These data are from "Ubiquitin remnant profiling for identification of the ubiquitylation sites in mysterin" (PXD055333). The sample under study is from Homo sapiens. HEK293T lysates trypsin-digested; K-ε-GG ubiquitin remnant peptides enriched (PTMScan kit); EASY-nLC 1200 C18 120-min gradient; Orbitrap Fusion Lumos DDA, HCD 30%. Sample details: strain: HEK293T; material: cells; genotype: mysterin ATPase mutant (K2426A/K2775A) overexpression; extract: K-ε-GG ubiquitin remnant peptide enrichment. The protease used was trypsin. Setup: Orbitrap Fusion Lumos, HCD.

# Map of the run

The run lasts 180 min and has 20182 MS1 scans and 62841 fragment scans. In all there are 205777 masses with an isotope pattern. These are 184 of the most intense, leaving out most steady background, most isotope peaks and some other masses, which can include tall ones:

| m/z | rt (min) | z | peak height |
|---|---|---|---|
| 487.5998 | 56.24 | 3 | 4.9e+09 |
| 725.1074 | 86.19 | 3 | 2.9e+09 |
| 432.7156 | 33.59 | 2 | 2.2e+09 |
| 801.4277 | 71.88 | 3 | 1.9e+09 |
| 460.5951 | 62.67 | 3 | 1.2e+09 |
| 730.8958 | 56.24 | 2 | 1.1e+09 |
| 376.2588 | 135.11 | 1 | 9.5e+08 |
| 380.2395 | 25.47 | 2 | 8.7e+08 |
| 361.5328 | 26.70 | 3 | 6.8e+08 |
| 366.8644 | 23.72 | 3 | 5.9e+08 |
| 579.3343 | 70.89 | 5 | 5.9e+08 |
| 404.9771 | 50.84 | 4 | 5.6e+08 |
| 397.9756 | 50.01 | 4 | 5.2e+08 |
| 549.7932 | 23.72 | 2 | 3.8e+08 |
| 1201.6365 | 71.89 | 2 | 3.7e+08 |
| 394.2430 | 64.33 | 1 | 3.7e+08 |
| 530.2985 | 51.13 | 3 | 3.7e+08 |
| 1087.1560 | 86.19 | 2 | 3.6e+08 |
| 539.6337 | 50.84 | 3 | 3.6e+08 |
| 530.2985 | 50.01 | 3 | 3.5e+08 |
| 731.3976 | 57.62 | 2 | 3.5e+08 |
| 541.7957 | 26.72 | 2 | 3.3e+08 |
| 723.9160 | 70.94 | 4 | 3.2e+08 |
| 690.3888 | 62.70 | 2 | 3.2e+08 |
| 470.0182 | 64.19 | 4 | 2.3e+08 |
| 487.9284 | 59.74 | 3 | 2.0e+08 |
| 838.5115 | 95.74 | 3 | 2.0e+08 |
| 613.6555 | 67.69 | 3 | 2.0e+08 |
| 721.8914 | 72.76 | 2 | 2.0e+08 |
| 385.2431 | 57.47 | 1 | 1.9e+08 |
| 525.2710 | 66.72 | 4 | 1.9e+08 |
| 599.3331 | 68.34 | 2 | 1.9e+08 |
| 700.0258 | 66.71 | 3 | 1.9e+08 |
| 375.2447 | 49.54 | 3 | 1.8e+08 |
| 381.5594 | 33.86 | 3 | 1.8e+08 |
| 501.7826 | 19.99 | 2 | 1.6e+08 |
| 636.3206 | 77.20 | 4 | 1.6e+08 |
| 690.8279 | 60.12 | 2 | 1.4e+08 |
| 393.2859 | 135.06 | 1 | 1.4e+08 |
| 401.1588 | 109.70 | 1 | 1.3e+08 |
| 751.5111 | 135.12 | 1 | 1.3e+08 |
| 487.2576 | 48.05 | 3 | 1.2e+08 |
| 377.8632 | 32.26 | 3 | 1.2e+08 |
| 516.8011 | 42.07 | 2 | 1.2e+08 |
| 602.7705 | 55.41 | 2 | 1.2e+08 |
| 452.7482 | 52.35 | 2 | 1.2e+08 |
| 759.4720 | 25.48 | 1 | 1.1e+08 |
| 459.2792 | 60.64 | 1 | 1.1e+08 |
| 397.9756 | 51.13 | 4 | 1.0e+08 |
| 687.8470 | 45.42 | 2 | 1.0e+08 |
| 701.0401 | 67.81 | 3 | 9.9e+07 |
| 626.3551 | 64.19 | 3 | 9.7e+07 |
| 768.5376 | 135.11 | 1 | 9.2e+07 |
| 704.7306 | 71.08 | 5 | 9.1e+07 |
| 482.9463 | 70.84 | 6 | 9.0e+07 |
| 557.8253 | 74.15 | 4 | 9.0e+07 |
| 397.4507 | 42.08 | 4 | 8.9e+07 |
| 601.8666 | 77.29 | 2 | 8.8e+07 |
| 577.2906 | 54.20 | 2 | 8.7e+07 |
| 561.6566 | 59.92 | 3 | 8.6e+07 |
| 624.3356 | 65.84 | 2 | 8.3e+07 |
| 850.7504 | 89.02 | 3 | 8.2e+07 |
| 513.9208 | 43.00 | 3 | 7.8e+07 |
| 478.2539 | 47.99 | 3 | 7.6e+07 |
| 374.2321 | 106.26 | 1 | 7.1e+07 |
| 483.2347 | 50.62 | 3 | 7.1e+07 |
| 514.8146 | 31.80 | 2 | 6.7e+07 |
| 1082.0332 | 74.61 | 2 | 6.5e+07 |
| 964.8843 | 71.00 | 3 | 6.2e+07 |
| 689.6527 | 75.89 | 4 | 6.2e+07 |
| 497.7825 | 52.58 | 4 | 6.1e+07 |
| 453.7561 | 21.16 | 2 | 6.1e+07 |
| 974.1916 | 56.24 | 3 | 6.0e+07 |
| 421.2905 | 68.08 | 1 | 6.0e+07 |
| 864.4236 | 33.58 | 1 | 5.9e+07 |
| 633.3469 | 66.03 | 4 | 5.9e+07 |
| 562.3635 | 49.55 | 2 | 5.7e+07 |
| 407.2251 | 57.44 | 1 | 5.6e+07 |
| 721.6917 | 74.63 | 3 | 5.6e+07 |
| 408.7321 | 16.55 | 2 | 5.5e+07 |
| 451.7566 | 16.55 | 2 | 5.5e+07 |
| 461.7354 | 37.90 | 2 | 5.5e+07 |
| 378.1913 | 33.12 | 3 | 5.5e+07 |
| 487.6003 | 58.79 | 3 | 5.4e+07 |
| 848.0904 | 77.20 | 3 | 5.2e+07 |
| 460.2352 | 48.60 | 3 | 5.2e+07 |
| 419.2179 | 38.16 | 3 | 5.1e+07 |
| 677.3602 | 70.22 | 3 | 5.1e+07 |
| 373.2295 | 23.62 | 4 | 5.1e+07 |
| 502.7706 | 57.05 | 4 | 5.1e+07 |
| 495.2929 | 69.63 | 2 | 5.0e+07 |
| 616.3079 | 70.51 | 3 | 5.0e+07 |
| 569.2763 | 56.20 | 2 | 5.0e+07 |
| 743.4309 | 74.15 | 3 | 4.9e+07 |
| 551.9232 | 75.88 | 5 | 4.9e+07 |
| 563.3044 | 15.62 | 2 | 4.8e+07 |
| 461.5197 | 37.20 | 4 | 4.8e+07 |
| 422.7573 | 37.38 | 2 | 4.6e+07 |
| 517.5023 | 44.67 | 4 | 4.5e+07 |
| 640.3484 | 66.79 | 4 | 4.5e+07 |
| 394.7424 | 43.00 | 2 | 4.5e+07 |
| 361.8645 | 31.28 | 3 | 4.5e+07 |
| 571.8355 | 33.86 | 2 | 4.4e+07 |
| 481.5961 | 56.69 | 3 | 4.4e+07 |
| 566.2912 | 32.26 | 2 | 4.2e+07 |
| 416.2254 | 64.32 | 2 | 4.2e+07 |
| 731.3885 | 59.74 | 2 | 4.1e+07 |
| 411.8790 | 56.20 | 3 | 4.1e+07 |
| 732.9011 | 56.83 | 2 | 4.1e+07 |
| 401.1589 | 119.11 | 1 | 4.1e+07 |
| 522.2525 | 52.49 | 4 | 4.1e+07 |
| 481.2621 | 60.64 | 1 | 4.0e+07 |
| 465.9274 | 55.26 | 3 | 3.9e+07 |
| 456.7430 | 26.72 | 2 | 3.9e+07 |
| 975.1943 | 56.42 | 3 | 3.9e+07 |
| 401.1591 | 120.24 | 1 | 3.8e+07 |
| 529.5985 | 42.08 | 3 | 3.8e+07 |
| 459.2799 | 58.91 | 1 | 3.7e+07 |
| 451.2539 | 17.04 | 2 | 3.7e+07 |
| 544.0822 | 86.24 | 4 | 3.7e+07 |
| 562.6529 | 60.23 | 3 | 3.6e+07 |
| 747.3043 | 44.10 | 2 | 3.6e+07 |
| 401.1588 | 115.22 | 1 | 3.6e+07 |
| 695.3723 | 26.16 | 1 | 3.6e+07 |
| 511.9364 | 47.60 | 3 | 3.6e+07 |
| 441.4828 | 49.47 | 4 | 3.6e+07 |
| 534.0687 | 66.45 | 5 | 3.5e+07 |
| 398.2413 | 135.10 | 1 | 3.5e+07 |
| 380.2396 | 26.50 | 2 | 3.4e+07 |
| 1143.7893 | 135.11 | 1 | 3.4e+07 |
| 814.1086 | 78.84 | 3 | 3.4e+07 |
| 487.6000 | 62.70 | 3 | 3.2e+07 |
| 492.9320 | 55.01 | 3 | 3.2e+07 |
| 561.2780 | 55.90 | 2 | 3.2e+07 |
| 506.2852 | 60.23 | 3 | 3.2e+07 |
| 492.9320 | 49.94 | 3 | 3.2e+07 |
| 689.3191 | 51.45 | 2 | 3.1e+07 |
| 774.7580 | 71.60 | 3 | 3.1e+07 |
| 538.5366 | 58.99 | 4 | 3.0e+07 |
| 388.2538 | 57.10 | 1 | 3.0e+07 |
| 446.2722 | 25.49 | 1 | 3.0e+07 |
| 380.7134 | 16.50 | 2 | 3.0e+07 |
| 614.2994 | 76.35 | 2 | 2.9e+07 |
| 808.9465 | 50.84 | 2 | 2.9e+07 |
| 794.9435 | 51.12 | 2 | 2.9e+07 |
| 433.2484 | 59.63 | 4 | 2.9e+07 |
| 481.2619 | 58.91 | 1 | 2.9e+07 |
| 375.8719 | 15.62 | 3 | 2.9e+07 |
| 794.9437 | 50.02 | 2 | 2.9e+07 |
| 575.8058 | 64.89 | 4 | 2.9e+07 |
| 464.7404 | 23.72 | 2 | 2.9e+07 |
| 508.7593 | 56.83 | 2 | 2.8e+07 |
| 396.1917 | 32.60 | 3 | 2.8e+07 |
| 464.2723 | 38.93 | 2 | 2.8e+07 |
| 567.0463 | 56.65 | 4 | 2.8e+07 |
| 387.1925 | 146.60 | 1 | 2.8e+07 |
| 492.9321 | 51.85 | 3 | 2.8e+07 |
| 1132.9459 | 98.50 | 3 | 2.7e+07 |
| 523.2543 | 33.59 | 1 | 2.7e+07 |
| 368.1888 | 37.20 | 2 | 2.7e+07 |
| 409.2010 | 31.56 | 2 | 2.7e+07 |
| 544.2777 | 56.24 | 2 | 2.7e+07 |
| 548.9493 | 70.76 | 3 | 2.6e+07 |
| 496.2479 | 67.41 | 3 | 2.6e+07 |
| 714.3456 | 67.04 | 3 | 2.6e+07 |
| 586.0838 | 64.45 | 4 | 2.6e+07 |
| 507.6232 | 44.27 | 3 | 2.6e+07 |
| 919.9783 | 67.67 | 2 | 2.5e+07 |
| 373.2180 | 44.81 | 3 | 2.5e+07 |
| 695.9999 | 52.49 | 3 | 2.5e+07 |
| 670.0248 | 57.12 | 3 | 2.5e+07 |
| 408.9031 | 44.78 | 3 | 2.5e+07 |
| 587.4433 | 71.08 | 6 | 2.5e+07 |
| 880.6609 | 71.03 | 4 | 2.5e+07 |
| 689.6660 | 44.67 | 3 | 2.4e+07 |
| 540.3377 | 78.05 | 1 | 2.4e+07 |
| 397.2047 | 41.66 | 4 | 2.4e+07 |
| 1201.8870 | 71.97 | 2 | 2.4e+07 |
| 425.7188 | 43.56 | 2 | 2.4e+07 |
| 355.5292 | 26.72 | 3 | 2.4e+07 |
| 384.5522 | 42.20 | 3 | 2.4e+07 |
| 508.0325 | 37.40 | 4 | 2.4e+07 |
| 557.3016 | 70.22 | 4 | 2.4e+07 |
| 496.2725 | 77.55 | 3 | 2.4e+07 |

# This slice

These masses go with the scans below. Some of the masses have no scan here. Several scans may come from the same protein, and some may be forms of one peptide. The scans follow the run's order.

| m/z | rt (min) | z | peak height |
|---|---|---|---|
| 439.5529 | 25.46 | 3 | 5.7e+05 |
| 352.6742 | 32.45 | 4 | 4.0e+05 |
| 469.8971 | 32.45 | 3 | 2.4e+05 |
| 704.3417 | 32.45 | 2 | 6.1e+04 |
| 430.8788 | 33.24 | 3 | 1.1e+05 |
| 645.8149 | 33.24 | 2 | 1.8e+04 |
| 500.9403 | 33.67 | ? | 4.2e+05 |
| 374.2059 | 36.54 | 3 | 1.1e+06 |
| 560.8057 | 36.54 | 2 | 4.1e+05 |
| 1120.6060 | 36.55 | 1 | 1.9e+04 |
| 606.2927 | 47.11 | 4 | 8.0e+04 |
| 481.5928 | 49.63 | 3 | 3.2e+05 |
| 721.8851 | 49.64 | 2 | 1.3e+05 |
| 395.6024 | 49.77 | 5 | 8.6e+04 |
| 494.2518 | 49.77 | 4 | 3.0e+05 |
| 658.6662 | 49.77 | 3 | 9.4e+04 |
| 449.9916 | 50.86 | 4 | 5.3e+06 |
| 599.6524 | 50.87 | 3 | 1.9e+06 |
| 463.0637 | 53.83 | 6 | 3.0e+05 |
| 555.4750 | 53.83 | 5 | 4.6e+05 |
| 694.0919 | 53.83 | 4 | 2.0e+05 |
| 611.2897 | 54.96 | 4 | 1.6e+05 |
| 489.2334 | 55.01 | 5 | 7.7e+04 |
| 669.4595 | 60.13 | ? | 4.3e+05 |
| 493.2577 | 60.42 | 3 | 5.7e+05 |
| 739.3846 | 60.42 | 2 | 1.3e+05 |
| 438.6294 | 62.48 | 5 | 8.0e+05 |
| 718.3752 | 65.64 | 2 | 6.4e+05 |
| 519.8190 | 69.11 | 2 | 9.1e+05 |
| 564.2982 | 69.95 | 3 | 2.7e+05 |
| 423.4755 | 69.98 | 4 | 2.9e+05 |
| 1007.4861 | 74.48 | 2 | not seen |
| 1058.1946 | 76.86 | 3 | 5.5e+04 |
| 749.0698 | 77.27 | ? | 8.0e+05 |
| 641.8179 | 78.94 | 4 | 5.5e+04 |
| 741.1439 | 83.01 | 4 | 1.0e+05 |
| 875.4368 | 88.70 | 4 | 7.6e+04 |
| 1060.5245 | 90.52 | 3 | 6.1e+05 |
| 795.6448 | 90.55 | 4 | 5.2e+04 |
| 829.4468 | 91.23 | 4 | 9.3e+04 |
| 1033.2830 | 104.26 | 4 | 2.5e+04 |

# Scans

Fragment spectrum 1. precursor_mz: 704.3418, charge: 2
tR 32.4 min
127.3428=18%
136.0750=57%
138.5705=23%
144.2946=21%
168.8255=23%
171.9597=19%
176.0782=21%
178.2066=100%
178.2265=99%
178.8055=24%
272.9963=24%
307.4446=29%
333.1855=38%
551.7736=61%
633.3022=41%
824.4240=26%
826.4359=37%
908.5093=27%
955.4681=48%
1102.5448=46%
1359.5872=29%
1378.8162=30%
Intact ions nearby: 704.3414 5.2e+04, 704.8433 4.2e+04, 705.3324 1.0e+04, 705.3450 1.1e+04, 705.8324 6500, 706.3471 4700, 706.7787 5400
Labelled peaks:
imm(Y) 136.0750
y3 333.1855
y8²⁺ 551.7736
y9²⁺ 633.3022
y6 826.4359
y7 955.4681
y8 1102.5448
Top candidate: AAYFEK[GG]NHGTR
How sure: very strong
Also possible: n/a
From: Pre-mRNA-processing factor 6 (PRPF6, O94906)

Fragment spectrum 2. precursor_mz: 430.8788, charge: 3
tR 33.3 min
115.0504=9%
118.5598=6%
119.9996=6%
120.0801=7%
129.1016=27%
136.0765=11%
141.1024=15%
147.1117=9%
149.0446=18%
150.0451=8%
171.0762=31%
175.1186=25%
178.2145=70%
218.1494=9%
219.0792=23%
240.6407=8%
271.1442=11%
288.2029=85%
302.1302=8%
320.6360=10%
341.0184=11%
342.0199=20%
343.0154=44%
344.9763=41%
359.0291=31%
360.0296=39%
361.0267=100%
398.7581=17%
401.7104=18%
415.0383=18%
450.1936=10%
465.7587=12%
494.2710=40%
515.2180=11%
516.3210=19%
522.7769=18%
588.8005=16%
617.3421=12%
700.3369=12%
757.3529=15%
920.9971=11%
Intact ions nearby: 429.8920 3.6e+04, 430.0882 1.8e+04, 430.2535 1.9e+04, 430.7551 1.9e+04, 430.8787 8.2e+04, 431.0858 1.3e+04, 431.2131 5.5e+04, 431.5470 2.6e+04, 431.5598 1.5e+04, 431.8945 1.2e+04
Labelled peaks:
y1 175.1186
a2 219.0792
y2 288.2029
b4²⁺ 302.1302
y6²⁺ 401.7104
y7²⁺ 522.7769
Top candidate: DMK[GG]NREDLR
How sure: very strong
Also possible: n/a
From: Exosome complex exonuclease RRP44 (DIS3, Q9Y2L1)

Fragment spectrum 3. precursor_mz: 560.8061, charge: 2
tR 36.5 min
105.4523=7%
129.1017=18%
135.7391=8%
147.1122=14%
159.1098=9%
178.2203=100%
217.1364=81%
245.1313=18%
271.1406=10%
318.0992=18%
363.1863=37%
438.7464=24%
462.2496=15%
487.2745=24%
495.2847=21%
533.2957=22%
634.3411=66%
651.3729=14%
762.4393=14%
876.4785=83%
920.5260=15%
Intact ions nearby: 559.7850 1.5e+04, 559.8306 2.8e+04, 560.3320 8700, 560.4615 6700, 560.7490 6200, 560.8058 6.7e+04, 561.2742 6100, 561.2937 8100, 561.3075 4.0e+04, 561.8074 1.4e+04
Labelled peaks:
y1-H2O 129.1017
y1 147.1122
a2 217.1364
b2 245.1313
y3 363.1863
y7²⁺ 438.7464
y4 462.2496
b3 487.2745
y8²⁺ 495.2847
y5 533.2957
y6 634.3411
y7 876.4785
Top candidate: MLK[GG]TAVSEK
How sure: very strong
Also possible: n/a
From: Exosome complex exonuclease RRP44 (DIS3, Q9Y2L1)

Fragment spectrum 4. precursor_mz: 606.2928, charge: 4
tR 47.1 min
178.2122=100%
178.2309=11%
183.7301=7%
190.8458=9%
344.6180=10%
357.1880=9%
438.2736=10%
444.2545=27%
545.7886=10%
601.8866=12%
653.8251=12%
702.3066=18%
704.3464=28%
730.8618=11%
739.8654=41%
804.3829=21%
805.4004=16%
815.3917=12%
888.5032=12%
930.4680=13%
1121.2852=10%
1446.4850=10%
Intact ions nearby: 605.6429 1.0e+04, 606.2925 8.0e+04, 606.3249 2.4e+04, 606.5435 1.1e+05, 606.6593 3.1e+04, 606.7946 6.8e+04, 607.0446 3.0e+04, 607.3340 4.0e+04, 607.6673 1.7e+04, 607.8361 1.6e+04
Labelled peaks: none made
Top candidate: no peptide assigned

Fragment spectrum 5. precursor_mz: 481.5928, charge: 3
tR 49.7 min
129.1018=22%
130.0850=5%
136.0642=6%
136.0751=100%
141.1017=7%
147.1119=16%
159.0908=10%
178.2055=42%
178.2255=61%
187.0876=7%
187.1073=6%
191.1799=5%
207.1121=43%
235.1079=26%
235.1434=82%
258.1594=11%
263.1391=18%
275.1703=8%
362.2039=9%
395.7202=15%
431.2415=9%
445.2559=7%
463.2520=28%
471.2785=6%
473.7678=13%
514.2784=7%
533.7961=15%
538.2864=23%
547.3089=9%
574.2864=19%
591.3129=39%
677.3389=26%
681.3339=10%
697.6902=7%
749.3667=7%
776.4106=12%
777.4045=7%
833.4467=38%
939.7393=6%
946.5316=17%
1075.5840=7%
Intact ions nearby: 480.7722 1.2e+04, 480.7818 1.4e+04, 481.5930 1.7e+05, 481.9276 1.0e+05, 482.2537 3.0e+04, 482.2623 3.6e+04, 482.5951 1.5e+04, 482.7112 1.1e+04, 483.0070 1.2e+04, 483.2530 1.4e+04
Labelled peaks:
y1-H2O 129.1018
y1-NH3 130.0850
imm(Y) 136.0751
y1 147.1119
internal VS 187.1073
internal SF-CO 207.1121
internal SF 235.1079
a2 235.1434
b2 263.1391
y3 275.1703
y4 362.2039
y5 463.2520
y8²⁺ 473.7678
y9²⁺ 547.3089
y6-NH3 574.2864
y6 591.3129
y7 833.4467
y8 946.5316
y9-H2O 1075.5840
Top candidate: YVSFLK[GG]QTSGAK
How sure: very strong
Also possible: n/a
From: A-kinase anchor protein 1, mitochondrial (AKAP1, Q92667)

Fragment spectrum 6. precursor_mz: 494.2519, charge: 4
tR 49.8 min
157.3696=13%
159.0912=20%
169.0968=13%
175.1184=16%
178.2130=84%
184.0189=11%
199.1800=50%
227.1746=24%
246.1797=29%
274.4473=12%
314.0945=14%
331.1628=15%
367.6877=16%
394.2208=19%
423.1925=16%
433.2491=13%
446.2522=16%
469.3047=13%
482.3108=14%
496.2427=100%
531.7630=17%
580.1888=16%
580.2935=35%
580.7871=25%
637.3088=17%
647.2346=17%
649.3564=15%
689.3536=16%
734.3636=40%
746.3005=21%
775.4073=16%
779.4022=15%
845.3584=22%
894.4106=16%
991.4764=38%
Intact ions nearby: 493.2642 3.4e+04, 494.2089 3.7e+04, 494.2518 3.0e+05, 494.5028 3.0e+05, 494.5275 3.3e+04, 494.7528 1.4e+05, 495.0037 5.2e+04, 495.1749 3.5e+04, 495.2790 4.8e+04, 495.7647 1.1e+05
Labelled peaks:
imm(W) 159.0912
internal PA 169.0968
a2 199.1800
b2 227.1746
y2 246.1797
y8³⁺ 331.1628
b3 469.3047
y4 482.3108
y8²⁺ 496.2427
y9²⁺ 531.7630
y10²⁺ 580.2935
internal PDC[Carbamidomethyl]HH 647.2346
internal PDC[Carbamidomethyl]HHV 746.3005
y6 779.4022
y7 894.4106
y8 991.4764
Top candidate: LLK[GG]WC[Carbamidomethyl]PAPDC[Carbamidomethyl]HHVVK
How sure: very strong
Also possible: n/a
From: E3 ubiquitin-protein ligase ARIH1 (ARIH1, Q9Y4X5)

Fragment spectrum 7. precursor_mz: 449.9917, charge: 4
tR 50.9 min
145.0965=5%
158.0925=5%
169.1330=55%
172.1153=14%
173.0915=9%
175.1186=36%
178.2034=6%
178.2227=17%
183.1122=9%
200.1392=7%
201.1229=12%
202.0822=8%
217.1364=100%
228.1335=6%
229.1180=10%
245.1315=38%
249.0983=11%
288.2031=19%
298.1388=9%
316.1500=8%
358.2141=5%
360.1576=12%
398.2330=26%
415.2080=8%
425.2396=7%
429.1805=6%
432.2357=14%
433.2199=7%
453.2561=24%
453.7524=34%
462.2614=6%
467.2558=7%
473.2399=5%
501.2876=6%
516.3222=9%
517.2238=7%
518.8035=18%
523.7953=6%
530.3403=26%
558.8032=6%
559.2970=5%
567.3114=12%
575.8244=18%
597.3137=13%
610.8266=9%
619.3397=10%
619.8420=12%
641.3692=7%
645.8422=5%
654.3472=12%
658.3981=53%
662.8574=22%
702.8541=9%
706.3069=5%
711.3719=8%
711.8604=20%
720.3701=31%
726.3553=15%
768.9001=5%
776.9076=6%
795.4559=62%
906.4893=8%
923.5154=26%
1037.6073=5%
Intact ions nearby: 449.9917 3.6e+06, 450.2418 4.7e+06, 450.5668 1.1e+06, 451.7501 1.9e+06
Labelled peaks:
y1-NH3 158.0925
y1 175.1186
internal NL-CO 200.1392
internal LD-CO 201.1229
internal SN 202.0822
a2 217.1364
internal NL 228.1335
internal LD 229.1180
b2 245.1315
y2 288.2031
internal LDS-H2O 298.1388
internal LDS 316.1500
b3 358.2141
internal MLD 360.1576
y5²⁺ 398.2330
y6-NH3²⁺ 453.7524
y6²⁺ 462.2614
b4 473.2399
y7²⁺ 518.8035
y3 530.3403
y8-NH3²⁺ 567.3114
y8²⁺ 575.8244
y9-NH3²⁺ 610.8266
y9²⁺ 619.3397
y9²⁺ iso1 619.8420
y4-NH3 641.3692
y10-NH3²⁺ 654.3472
y4 658.3981
y10²⁺ 662.8574
y11-NH3²⁺ 711.8604
y11²⁺ 720.3701
y12²⁺ 776.9076
y5 795.4559
y6-NH3 906.4893
y6 923.5154
Top candidate: IMLDSSNLQHQK[GG]IR
How sure: very strong
Also possible: n/a
From: Exosome complex exonuclease RRP44 (DIS3, Q9Y2L1)

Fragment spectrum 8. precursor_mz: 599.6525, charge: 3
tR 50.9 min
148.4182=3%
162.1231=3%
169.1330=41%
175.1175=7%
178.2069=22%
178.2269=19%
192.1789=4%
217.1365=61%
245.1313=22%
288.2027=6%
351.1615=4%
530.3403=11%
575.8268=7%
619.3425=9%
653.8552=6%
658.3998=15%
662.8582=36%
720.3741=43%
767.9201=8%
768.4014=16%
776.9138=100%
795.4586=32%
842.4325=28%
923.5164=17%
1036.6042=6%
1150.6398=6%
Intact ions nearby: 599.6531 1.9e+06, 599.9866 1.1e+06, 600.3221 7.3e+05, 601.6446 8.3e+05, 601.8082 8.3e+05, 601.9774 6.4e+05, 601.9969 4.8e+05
The same neutral mass as scan 7, in a different charge state and at about the same time. The peaks in common include scan 7's y4, y5, y6, y8²⁺, y9²⁺, y10²⁺, y11²⁺ and y12²⁺.
Labelled peaks:
y1 175.1175
a2 217.1365
b2 245.1313
y2 288.2027
y3 530.3403
y8²⁺ 575.8268
y9²⁺ 619.3425
y10-H2O²⁺ 653.8552
y4 658.3998
y10²⁺ 662.8582
y11²⁺ 720.3741
y12-NH3²⁺ 768.4014
y12²⁺ 776.9138
y5 795.4586
y13²⁺ 842.4325
y6 923.5164
y7 1036.6042
y8 1150.6398
Top candidate: IMLDSSNLQHQK[GG]IR
How sure: very strong
Also possible: n/a
From: Exosome complex exonuclease RRP44 (DIS3, Q9Y2L1)

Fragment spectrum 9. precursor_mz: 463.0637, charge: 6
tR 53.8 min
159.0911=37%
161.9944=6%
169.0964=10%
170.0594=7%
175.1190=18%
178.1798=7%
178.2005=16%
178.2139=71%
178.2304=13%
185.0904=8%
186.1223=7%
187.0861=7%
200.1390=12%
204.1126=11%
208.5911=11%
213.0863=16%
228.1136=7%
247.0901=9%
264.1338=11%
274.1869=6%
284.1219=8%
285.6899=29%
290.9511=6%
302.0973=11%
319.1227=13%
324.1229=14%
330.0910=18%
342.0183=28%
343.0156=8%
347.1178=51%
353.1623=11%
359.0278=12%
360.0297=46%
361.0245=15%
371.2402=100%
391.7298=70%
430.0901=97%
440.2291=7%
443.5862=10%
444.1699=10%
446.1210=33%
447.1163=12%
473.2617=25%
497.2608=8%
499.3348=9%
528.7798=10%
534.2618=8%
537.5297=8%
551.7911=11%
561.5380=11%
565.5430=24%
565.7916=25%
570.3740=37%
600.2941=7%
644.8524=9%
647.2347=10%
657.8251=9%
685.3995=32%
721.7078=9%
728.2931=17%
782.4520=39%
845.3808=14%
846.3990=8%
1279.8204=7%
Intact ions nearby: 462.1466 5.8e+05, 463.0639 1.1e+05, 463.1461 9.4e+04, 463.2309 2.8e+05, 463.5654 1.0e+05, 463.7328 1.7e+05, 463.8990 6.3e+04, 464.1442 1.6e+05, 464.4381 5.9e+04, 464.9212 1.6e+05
Labelled peaks:
imm(W) 159.0911
y1 175.1190
y3²⁺ 186.1223
y2 274.1869
internal APD 284.1219
y5²⁺ 285.6899
a2 319.1227
b2 347.1178
y3 371.2402
y7²⁺ 391.7298
b3 444.1699
y8²⁺ 473.2617
y4 499.3348
y9-NH3²⁺ 528.7798
y5 570.3740
internal PDC[Carbamidomethyl]HH 647.2347
y6 685.3995
y7 782.4520
Top candidate: WC[Carbamidomethyl]PAPDC[Carbamidomethyl]HHVVK[GG]VQYPDAKPVR
How sure: strong
Also possible: n/a
From: E3 ubiquitin-protein ligase ARIH1 (ARIH1, Q9Y4X5)

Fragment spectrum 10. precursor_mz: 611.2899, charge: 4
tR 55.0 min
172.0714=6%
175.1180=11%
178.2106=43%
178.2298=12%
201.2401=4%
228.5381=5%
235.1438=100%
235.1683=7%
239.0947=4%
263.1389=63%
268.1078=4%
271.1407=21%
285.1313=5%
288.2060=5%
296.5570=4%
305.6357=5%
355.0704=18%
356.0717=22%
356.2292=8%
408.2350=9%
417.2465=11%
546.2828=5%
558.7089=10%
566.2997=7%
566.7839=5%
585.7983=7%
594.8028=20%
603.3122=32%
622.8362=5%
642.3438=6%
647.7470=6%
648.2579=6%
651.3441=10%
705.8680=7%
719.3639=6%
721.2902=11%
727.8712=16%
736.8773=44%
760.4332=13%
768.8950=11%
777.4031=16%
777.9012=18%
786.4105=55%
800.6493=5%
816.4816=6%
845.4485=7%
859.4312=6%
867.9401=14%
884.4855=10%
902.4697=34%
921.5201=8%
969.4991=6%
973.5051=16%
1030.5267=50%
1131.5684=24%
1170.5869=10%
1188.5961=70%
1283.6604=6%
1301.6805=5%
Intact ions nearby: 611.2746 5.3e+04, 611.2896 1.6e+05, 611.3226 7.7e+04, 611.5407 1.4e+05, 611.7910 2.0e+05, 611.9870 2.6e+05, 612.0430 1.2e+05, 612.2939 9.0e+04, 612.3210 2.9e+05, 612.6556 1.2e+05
Labelled peaks:
y1 175.1180
b2 285.1313
y2 288.2060
y3 417.2465
b9²⁺ 558.7089
b12²⁺ 721.2902
y5 760.4332
Top candidate: FHM[Oxidation]DSETHDPIDLQTK[GG]ELR
How sure: strong
Also possible: n/a
From: Exosome complex exonuclease RRP44 (DIS3, Q9Y2L1)

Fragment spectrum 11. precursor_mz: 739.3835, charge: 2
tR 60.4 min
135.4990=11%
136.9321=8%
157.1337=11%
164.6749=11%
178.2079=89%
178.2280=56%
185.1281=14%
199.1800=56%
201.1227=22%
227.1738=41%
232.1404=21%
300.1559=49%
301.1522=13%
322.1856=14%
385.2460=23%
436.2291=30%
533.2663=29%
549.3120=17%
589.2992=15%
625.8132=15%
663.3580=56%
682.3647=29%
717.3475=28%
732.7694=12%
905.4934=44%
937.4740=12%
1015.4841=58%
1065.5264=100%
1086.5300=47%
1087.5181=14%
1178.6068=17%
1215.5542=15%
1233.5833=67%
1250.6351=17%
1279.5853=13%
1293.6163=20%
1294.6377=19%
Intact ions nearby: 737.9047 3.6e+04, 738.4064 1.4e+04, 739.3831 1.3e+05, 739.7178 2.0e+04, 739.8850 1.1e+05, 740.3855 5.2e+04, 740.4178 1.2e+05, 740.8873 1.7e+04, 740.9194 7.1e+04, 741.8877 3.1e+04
Labelled peaks:
a2 157.1337
b2 185.1281
b3 300.1559
y2 322.1856
y3 436.2291
y7²⁺ 533.2663
y4 549.3120
y5 663.3580
y6 905.4934
y7 1065.5264
y8 1178.6068
y9 1293.6163
Top candidate: LADIC[Carbamidomethyl]K[GG]NLNFR
How sure: very strong
Also possible: n/a
From: Exosome complex exonuclease RRP44 (DIS3, Q9Y2L1)

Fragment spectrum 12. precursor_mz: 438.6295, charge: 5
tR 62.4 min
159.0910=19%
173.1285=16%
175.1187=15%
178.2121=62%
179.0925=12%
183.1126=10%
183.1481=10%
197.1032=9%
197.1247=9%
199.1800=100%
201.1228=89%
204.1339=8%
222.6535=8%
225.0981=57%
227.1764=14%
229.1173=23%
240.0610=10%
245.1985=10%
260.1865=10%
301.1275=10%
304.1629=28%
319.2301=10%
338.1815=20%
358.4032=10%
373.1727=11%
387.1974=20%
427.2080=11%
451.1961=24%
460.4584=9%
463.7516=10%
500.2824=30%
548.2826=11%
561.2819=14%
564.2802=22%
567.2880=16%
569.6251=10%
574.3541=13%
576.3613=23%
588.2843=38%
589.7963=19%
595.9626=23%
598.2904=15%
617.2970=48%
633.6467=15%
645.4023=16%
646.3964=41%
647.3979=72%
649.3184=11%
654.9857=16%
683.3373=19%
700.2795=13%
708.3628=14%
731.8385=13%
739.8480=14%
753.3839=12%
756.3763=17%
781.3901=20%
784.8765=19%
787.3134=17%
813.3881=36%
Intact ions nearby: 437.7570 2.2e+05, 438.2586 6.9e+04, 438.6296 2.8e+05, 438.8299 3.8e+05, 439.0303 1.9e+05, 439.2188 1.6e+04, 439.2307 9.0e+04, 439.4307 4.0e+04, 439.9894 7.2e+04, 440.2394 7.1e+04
Labelled peaks:
imm(W) 159.0910
y1 175.1187
a2 199.1800
b2 227.1764
y2 304.1629
internal LSH 338.1815
internal DKE 373.1727
y3-CH4SO 387.1974
y3 451.1961
y4-CH4SO 500.2824
y4 564.2802
y12³⁺ 588.2843
y8²⁺ 589.7963
y13³⁺ 617.2970
y14³⁺ 654.9857
y10²⁺ 739.8480
y11-CH4SO²⁺ 781.3901
y11²⁺ 813.3881
Top candidate: ILLSHFNWDKEK[GG]LM[Oxidation]ER
How sure: moderate
Also possible: ILLSHFNWDK[GG]EKLM[Oxidation]ER (very weak)
From: E3 ubiquitin-protein ligase ARIH1 (ARIH1, Q9Y4X5)

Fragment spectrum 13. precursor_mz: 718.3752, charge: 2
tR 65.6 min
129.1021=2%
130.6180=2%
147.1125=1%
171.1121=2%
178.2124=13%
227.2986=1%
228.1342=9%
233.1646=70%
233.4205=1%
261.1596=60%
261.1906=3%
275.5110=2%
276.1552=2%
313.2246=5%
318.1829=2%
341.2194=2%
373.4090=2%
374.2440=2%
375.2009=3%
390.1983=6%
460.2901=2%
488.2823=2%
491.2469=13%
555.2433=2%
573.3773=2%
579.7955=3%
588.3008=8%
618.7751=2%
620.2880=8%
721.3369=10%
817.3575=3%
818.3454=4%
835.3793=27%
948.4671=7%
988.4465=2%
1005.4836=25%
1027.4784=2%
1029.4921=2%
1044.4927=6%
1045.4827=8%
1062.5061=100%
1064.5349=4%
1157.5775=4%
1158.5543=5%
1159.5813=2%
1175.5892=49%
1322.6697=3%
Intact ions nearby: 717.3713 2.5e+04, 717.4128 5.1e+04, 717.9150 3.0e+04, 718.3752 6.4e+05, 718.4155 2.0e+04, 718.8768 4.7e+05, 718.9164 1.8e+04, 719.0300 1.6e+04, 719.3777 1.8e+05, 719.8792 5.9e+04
Labelled peaks:
y1-H2O 129.1021
y1 147.1125
internal IG 171.1121
internal LN 228.1342
a2 233.1646
b2 261.1596
y2 276.1552
internal FIG 318.1829
internal IGGL 341.2194
b3 374.2440
internal FIGG 375.2009
y3 390.1983
a5 460.2901
b5 488.2823
y4 491.2469
y11²⁺ 588.3008
y5 620.2880
y6 721.3369
y7-NH3 818.3454
y7 835.3793
y8 948.4671
y9 1005.4836
y10-H2O 1044.4927
y10-NH3 1045.4827
y10 1062.5061
y11-H2O 1157.5775
y11-NH3 1158.5543
y11 1175.5892
y12 1322.6697
Top candidate: LFIGGLNTETNEK
How sure: very strong
Also possible: n/a
From: RNA-binding motif protein, X chromosome (RBMX, P38159) (or a close relative)

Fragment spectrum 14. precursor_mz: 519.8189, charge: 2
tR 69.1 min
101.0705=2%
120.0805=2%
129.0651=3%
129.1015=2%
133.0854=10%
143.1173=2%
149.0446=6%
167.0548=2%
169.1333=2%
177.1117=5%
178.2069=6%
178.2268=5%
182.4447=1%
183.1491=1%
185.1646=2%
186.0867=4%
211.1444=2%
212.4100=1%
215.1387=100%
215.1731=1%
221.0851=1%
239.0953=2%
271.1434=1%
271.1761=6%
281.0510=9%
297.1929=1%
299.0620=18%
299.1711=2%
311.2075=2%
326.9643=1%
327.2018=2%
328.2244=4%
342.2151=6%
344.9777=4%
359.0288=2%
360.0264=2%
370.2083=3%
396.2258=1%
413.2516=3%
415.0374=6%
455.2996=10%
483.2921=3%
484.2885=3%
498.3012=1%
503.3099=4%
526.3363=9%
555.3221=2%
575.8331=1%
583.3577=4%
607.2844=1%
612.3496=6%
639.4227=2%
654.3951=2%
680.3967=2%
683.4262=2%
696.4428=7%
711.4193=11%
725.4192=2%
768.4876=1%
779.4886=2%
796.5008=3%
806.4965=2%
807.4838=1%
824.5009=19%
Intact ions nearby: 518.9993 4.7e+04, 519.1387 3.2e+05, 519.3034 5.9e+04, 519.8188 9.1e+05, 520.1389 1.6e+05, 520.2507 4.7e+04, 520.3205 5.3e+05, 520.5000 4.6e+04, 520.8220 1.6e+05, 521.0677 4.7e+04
Labelled peaks:
a2 101.0705
b2 129.0651
internal LP-CO 183.1491
b3 186.0867
internal LP 211.1444
y2 215.1387
a4 271.1761
b4 299.1711
y3 328.2244
a5 342.2151
b5 370.2083
internal AK[GG]V 413.2516
internal K[GG]VL 455.2996
internal GLAK[GG] 484.2885
internal LAK[GG]V 526.3363
b6 612.3496
b7 711.4193
a8 796.5008
b8-H2O 806.4965
b8-NH3 807.4838
b8 824.5009
Top candidate: GAGLAK[GG]VLPV
How sure: very strong
Also possible: n/a
From: Vesicle transport protein SFT2C (SFT2D3, Q587I9)

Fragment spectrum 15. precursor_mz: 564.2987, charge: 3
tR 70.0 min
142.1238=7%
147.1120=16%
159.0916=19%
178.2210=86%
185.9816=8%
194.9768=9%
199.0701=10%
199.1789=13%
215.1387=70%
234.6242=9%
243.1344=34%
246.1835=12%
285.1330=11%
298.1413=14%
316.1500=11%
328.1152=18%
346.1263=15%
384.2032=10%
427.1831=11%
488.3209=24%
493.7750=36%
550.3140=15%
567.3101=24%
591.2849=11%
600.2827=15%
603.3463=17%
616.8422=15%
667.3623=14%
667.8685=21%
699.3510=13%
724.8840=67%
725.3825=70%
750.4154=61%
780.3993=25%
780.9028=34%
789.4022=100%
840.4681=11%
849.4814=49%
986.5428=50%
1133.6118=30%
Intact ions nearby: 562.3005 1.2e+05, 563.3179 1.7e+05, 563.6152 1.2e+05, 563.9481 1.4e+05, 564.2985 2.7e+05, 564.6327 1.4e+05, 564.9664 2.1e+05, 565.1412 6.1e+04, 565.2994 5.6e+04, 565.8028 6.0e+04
Labelled peaks:
y1 147.1120
a2 215.1387
b2 243.1344
y2 246.1835
internal FH 285.1330
internal DTV-H2O 298.1413
internal DTV 316.1500
internal EDT-H2O 328.1152
internal EDT 346.1263
internal VFH 384.2032
y3 488.3209
y7²⁺ 493.7750
y8²⁺ 567.3101
y4 603.3463
y9²⁺ 616.8422
y10²⁺ 667.3623
y10²⁺ iso1 667.8685
y11²⁺ 724.8840
y11²⁺ iso1 725.3825
y5 750.4154
y12-H2O²⁺ 780.3993
y12-H2O²⁺ iso1 780.9028
y12²⁺ 789.4022
y6 849.4814
y7 986.5428
y8 1133.6118
Top candidate: IEDTVFHVFDK[GG]VK
How sure: strong
Also possible: IEDTVFHVFDKVK[GG] (very weak)
From: Exosome complex exonuclease RRP44 (DIS3, Q9Y2L1)

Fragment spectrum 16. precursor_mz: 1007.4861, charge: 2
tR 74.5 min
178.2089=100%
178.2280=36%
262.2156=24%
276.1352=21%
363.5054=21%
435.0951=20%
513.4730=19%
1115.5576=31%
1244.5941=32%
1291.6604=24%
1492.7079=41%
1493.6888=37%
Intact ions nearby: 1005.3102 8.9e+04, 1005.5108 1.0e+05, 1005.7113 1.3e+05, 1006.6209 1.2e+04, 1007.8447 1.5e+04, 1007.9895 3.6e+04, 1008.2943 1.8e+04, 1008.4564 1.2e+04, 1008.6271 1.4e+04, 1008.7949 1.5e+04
Labelled peaks:
b3 276.1352
y10 1115.5576
y11 1244.5941
y13 1492.7079
Top candidate: GFAFVTFESPADAK[GG]DAAR
How sure: weak
Also possible: n/a
From: RNA-binding motif protein, X chromosome (RBMX, P38159) (or a close relative), if the peptide is right

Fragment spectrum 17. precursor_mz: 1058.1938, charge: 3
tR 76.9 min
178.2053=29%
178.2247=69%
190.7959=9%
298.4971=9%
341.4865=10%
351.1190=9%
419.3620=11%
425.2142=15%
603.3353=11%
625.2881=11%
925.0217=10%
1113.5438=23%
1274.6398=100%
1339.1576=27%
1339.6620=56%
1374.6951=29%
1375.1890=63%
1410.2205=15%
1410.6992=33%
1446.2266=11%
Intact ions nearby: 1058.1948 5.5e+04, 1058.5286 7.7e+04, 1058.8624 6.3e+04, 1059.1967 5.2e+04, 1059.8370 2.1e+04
Labelled peaks:
b6 425.2142
b8 625.2881
y22²⁺ 1274.6398
y23²⁺ 1339.1576
y23²⁺ iso1 1339.6620
y24²⁺ 1374.6951
y24²⁺ iso1 1375.1890
y25²⁺ 1410.2205
Top candidate: AGGPAAAEPLLAAEK[GG]AEEPGDRPAEEWLGR
How sure: weak
Also possible: n/a
From: Vesicle transport protein SFT2C (SFT2D3, Q587I9), if the peptide is right

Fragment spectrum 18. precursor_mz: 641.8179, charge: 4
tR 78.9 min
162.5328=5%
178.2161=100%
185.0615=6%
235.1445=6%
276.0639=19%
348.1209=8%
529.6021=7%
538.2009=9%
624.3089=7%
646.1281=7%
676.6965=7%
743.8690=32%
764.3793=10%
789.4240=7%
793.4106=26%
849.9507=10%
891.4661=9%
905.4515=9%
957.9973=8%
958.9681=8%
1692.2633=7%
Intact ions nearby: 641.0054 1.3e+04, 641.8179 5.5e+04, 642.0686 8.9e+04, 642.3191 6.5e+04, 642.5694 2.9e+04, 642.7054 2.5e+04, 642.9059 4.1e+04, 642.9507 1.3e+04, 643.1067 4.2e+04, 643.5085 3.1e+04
Labelled peaks:
b2 276.0639
b4 538.2009
y13²⁺ 743.8690
y14²⁺ 793.4106
y15²⁺ 849.9507
y16-NH3²⁺ 905.4515
Top candidate: DC[Carbamidomethyl]YVLSQLVGEK[GG]GHVTGIDMTK
How sure: weak
Also possible: DC[Carbamidomethyl]YVLSQLVGEKGHVTGIDMTK[GG] (very weak)
From: Arsenite methyltransferase (AS3MT, Q9HBK9), if the peptide is right

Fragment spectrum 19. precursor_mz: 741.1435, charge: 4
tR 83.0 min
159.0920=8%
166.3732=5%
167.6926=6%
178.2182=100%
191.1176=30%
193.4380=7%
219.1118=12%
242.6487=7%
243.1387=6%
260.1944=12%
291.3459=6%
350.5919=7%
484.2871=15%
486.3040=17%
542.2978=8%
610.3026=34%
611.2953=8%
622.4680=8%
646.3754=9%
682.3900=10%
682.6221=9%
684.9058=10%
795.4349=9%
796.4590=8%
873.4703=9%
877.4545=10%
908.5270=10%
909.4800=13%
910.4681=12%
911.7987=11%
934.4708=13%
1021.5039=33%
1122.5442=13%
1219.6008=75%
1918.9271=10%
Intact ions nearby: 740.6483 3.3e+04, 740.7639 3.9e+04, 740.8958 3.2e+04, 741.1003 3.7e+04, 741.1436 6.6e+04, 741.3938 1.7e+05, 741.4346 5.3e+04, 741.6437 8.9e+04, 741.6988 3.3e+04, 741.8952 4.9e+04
Labelled peaks:
a2 191.1176
b2 219.1118
y2 260.1944
internal IGEK[GG] 542.2978
y12²⁺ 610.3026
y8 877.4545
y9 934.4708
y10 1021.5039
y11 1122.5442
y12 1219.6008
Top candidate: FAQDFLIRPIGEK[GG]LPTSGGC[Carbamidomethyl]SALELK
How sure: strong
Also possible: n/a
From: Arsenite methyltransferase (AS3MT, Q9HBK9)

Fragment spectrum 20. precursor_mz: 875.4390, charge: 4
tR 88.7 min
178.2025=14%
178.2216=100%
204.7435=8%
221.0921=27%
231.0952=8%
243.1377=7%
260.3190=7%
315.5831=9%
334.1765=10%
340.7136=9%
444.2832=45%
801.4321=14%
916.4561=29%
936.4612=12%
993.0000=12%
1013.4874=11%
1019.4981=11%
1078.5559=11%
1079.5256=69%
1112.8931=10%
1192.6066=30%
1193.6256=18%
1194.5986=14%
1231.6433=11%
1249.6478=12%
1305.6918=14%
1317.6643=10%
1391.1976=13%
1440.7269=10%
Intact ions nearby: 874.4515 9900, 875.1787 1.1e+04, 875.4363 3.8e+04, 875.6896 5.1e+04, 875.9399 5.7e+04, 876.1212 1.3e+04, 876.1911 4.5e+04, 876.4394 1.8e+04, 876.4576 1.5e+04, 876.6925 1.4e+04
Labelled peaks:
b2 221.0921
b3 334.1765
y4 444.2832
y7 801.4321
y8 916.4561
y17²⁺ 993.0000
y9 1079.5256
y10 1192.6066
y11 1305.6918
Top candidate: YGLEGTVFFEEK[GG]DKPNPQLIYDDEIPSLK
How sure: weak
Also possible: YGLEGTVFFEEKDK[GG]PNPQLIYDDEIPSLK (very weak)
From: Exosome complex exonuclease RRP44 (DIS3, Q9Y2L1)

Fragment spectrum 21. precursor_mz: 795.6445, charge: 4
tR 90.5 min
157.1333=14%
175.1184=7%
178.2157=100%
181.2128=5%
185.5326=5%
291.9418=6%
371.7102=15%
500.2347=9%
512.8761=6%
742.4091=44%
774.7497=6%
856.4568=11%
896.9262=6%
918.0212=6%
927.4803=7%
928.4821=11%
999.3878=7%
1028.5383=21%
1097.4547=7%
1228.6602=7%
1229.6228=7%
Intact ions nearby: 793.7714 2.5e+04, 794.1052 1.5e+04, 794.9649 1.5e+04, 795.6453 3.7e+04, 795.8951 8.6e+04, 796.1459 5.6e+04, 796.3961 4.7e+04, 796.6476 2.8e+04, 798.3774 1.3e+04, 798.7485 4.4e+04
Labelled peaks:
a2 157.1333
y1 175.1184
y6²⁺ 371.7102
b5 500.2347
y6 742.4091
y7 856.4568
y8 927.4803
b9 928.4821
y9 1028.5383
y11 1228.6602
Top candidate: AIEEGIPAFTC[Carbamidomethyl]EEYVK[GG]SLTANPELIDR
How sure: strong
Also possible: n/a
From: Exosome complex exonuclease RRP44 (DIS3, Q9Y2L1)

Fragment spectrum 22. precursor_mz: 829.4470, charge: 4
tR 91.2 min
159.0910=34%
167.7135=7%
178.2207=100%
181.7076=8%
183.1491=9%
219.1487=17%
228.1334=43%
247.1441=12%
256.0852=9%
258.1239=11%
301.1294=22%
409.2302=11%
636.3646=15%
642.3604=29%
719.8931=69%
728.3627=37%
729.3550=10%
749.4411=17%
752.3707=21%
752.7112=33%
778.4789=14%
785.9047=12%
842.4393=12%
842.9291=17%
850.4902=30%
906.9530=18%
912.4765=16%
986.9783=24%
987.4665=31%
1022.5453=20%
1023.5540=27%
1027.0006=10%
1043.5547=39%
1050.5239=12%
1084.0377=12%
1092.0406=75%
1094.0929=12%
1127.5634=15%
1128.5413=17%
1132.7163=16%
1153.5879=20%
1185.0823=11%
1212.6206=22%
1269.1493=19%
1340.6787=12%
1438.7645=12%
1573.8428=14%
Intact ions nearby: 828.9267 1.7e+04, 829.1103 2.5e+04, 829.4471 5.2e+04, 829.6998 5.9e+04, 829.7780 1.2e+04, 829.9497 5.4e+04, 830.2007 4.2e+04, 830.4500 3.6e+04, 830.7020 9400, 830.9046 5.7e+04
Labelled peaks:
b2 228.1334
y6 642.3604
y13²⁺ 719.8931
y19³⁺ 728.3627
b7 778.4789
y15²⁺ 842.4393
y16²⁺ 906.9530
y17²⁺ 986.9783
y19²⁺ 1092.0406
y20²⁺ 1127.5634
b11 1132.7163
y22²⁺ 1212.6206
y23²⁺ 1269.1493
y13 1438.7645
Top candidate: LNLPINIIGLAPLC[Carbamidomethyl]ENMPSGK[GG]ANKPGDVVR
How sure: weak
Also possible: LNLPINIIGLAPLC[Carbamidomethyl]ENMPSGKANK[GG]PGDVVR (very weak)
From: Cytosol aminopeptidase (LAP3, P28838)

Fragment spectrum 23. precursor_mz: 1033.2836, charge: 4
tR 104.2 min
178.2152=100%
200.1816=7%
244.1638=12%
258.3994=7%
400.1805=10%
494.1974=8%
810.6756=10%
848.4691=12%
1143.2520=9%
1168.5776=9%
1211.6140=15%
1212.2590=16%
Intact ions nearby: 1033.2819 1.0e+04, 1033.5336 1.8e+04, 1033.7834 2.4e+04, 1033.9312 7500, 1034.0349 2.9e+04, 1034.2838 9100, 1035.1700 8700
Labelled peaks:
y2 244.1638
b4 400.1805
y15²⁺ 848.4691
b20²⁺ 1168.5776
Top candidate: NLGDVGEK[GG]ETETEVLLLEHDVPHQPFSQAVLSFLPK
How sure: weak
Also possible: n/a
From: Exosome complex exonuclease RRP44 (DIS3, Q9Y2L1), if the peptide is right

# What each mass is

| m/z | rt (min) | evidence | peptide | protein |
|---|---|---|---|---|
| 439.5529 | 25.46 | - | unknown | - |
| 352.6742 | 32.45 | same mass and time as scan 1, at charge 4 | AAYFEK[GG]NHGTR | PRPF6 |
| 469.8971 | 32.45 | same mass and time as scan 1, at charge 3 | AAYFEK[GG]NHGTR | PRPF6 |
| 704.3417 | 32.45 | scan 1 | AAYFEK[GG]NHGTR | PRPF6 |
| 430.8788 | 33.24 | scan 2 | DMK[GG]NREDLR | DIS3 |
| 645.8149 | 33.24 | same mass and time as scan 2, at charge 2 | DMK[GG]NREDLR | DIS3 |
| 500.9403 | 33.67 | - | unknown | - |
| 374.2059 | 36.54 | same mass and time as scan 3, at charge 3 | MLK[GG]TAVSEK | DIS3 |
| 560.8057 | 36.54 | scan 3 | MLK[GG]TAVSEK | DIS3 |
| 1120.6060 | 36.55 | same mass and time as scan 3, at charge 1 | MLK[GG]TAVSEK | DIS3 |
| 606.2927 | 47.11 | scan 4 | unknown | - |
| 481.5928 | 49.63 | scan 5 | YVSFLK[GG]QTSGAK | AKAP1 |
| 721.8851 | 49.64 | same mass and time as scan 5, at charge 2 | YVSFLK[GG]QTSGAK | AKAP1 |
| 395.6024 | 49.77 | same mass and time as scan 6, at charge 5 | LLK[GG]WC[Carbamidomethyl]PAPDC[Carbamidomethyl]HHVVK | ARIH1 |
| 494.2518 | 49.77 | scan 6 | LLK[GG]WC[Carbamidomethyl]PAPDC[Carbamidomethyl]HHVVK | ARIH1 |
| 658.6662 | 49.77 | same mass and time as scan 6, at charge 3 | LLK[GG]WC[Carbamidomethyl]PAPDC[Carbamidomethyl]HHVVK | ARIH1 |
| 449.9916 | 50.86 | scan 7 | IMLDSSNLQHQK[GG]IR | DIS3 |
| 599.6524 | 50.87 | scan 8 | IMLDSSNLQHQK[GG]IR | DIS3 |
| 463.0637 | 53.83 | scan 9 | WC[Carbamidomethyl]PAPDC[Carbamidomethyl]HHVVK[GG]VQYPDAKPVR | ARIH1 |
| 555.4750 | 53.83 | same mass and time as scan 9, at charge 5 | WC[Carbamidomethyl]PAPDC[Carbamidomethyl]HHVVK[GG]VQYPDAKPVR | ARIH1 |
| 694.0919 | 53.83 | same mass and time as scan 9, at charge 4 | WC[Carbamidomethyl]PAPDC[Carbamidomethyl]HHVVK[GG]VQYPDAKPVR | ARIH1 |
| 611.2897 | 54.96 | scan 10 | FHM[Oxidation]DSETHDPIDLQTK[GG]ELR | DIS3 |
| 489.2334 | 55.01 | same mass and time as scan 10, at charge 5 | FHM[Oxidation]DSETHDPIDLQTK[GG]ELR | DIS3 |
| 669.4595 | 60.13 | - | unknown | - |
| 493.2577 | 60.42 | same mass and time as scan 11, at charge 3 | LADIC[Carbamidomethyl]K[GG]NLNFR | DIS3 |
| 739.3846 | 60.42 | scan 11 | LADIC[Carbamidomethyl]K[GG]NLNFR | DIS3 |
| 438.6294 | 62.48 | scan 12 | ILLSHFNWDKEK[GG]LM[Oxidation]ER (site uncertain) | ARIH1 |
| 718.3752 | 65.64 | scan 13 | LFIGGLNTETNEK | RBMX (or a close relative) |
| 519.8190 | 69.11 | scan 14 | GAGLAK[GG]VLPV | SFT2D3 |
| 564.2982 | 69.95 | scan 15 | IEDTVFHVFDK[GG]VK (site uncertain) | DIS3 |
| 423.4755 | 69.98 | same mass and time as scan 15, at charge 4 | IEDTVFHVFDK[GG]VK (site uncertain) | DIS3 |
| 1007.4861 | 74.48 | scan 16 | GFAFVTFESPADAK[GG]DAAR (uncertain) | RBMX (or a close relative), if the peptide is right |
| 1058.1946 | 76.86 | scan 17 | AGGPAAAEPLLAAEK[GG]AEEPGDRPAEEWLGR (uncertain) | SFT2D3, if the peptide is right |
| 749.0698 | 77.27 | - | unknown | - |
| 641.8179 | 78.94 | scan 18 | DC[Carbamidomethyl]YVLSQLVGEK[GG]GHVTGIDMTK (uncertain) | AS3MT, if the peptide is right |
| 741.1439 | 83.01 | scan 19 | FAQDFLIRPIGEK[GG]LPTSGGC[Carbamidomethyl]SALELK | AS3MT |
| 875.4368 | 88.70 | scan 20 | YGLEGTVFFEEK[GG]DKPNPQLIYDDEIPSLK (site uncertain) | DIS3 |
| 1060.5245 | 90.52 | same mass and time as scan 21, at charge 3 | AIEEGIPAFTC[Carbamidomethyl]EEYVK[GG]SLTANPELIDR | DIS3 |
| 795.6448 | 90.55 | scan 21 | AIEEGIPAFTC[Carbamidomethyl]EEYVK[GG]SLTANPELIDR | DIS3 |
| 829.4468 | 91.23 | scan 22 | LNLPINIIGLAPLC[Carbamidomethyl]ENMPSGK[GG]ANKPGDVVR (site uncertain) | LAP3 |
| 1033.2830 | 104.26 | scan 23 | NLGDVGEK[GG]ETETEVLLLEHDVPHQPFSQAVLSFLPK (uncertain) | DIS3, if the peptide is right |

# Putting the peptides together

- Scans 2, 3, 7, 8, 10, 11, 15, 20 and 21: 8 peptides of Exosome complex exonuclease RRP44 (DIS3, Q9Y2L1). These scans cover residues 184-210, 329-337, 463-471, 639-657, 810-820, 867-908 and 911-924 of its 958 residues. Scan 23 may belong here too.
- Scans 6, 9 and 12: 3 peptides of E3 ubiquitin-protein ligase ARIH1 (ARIH1, Q9Y4X5). These scans cover residues 133-148 and 272-296 of its 557 residues.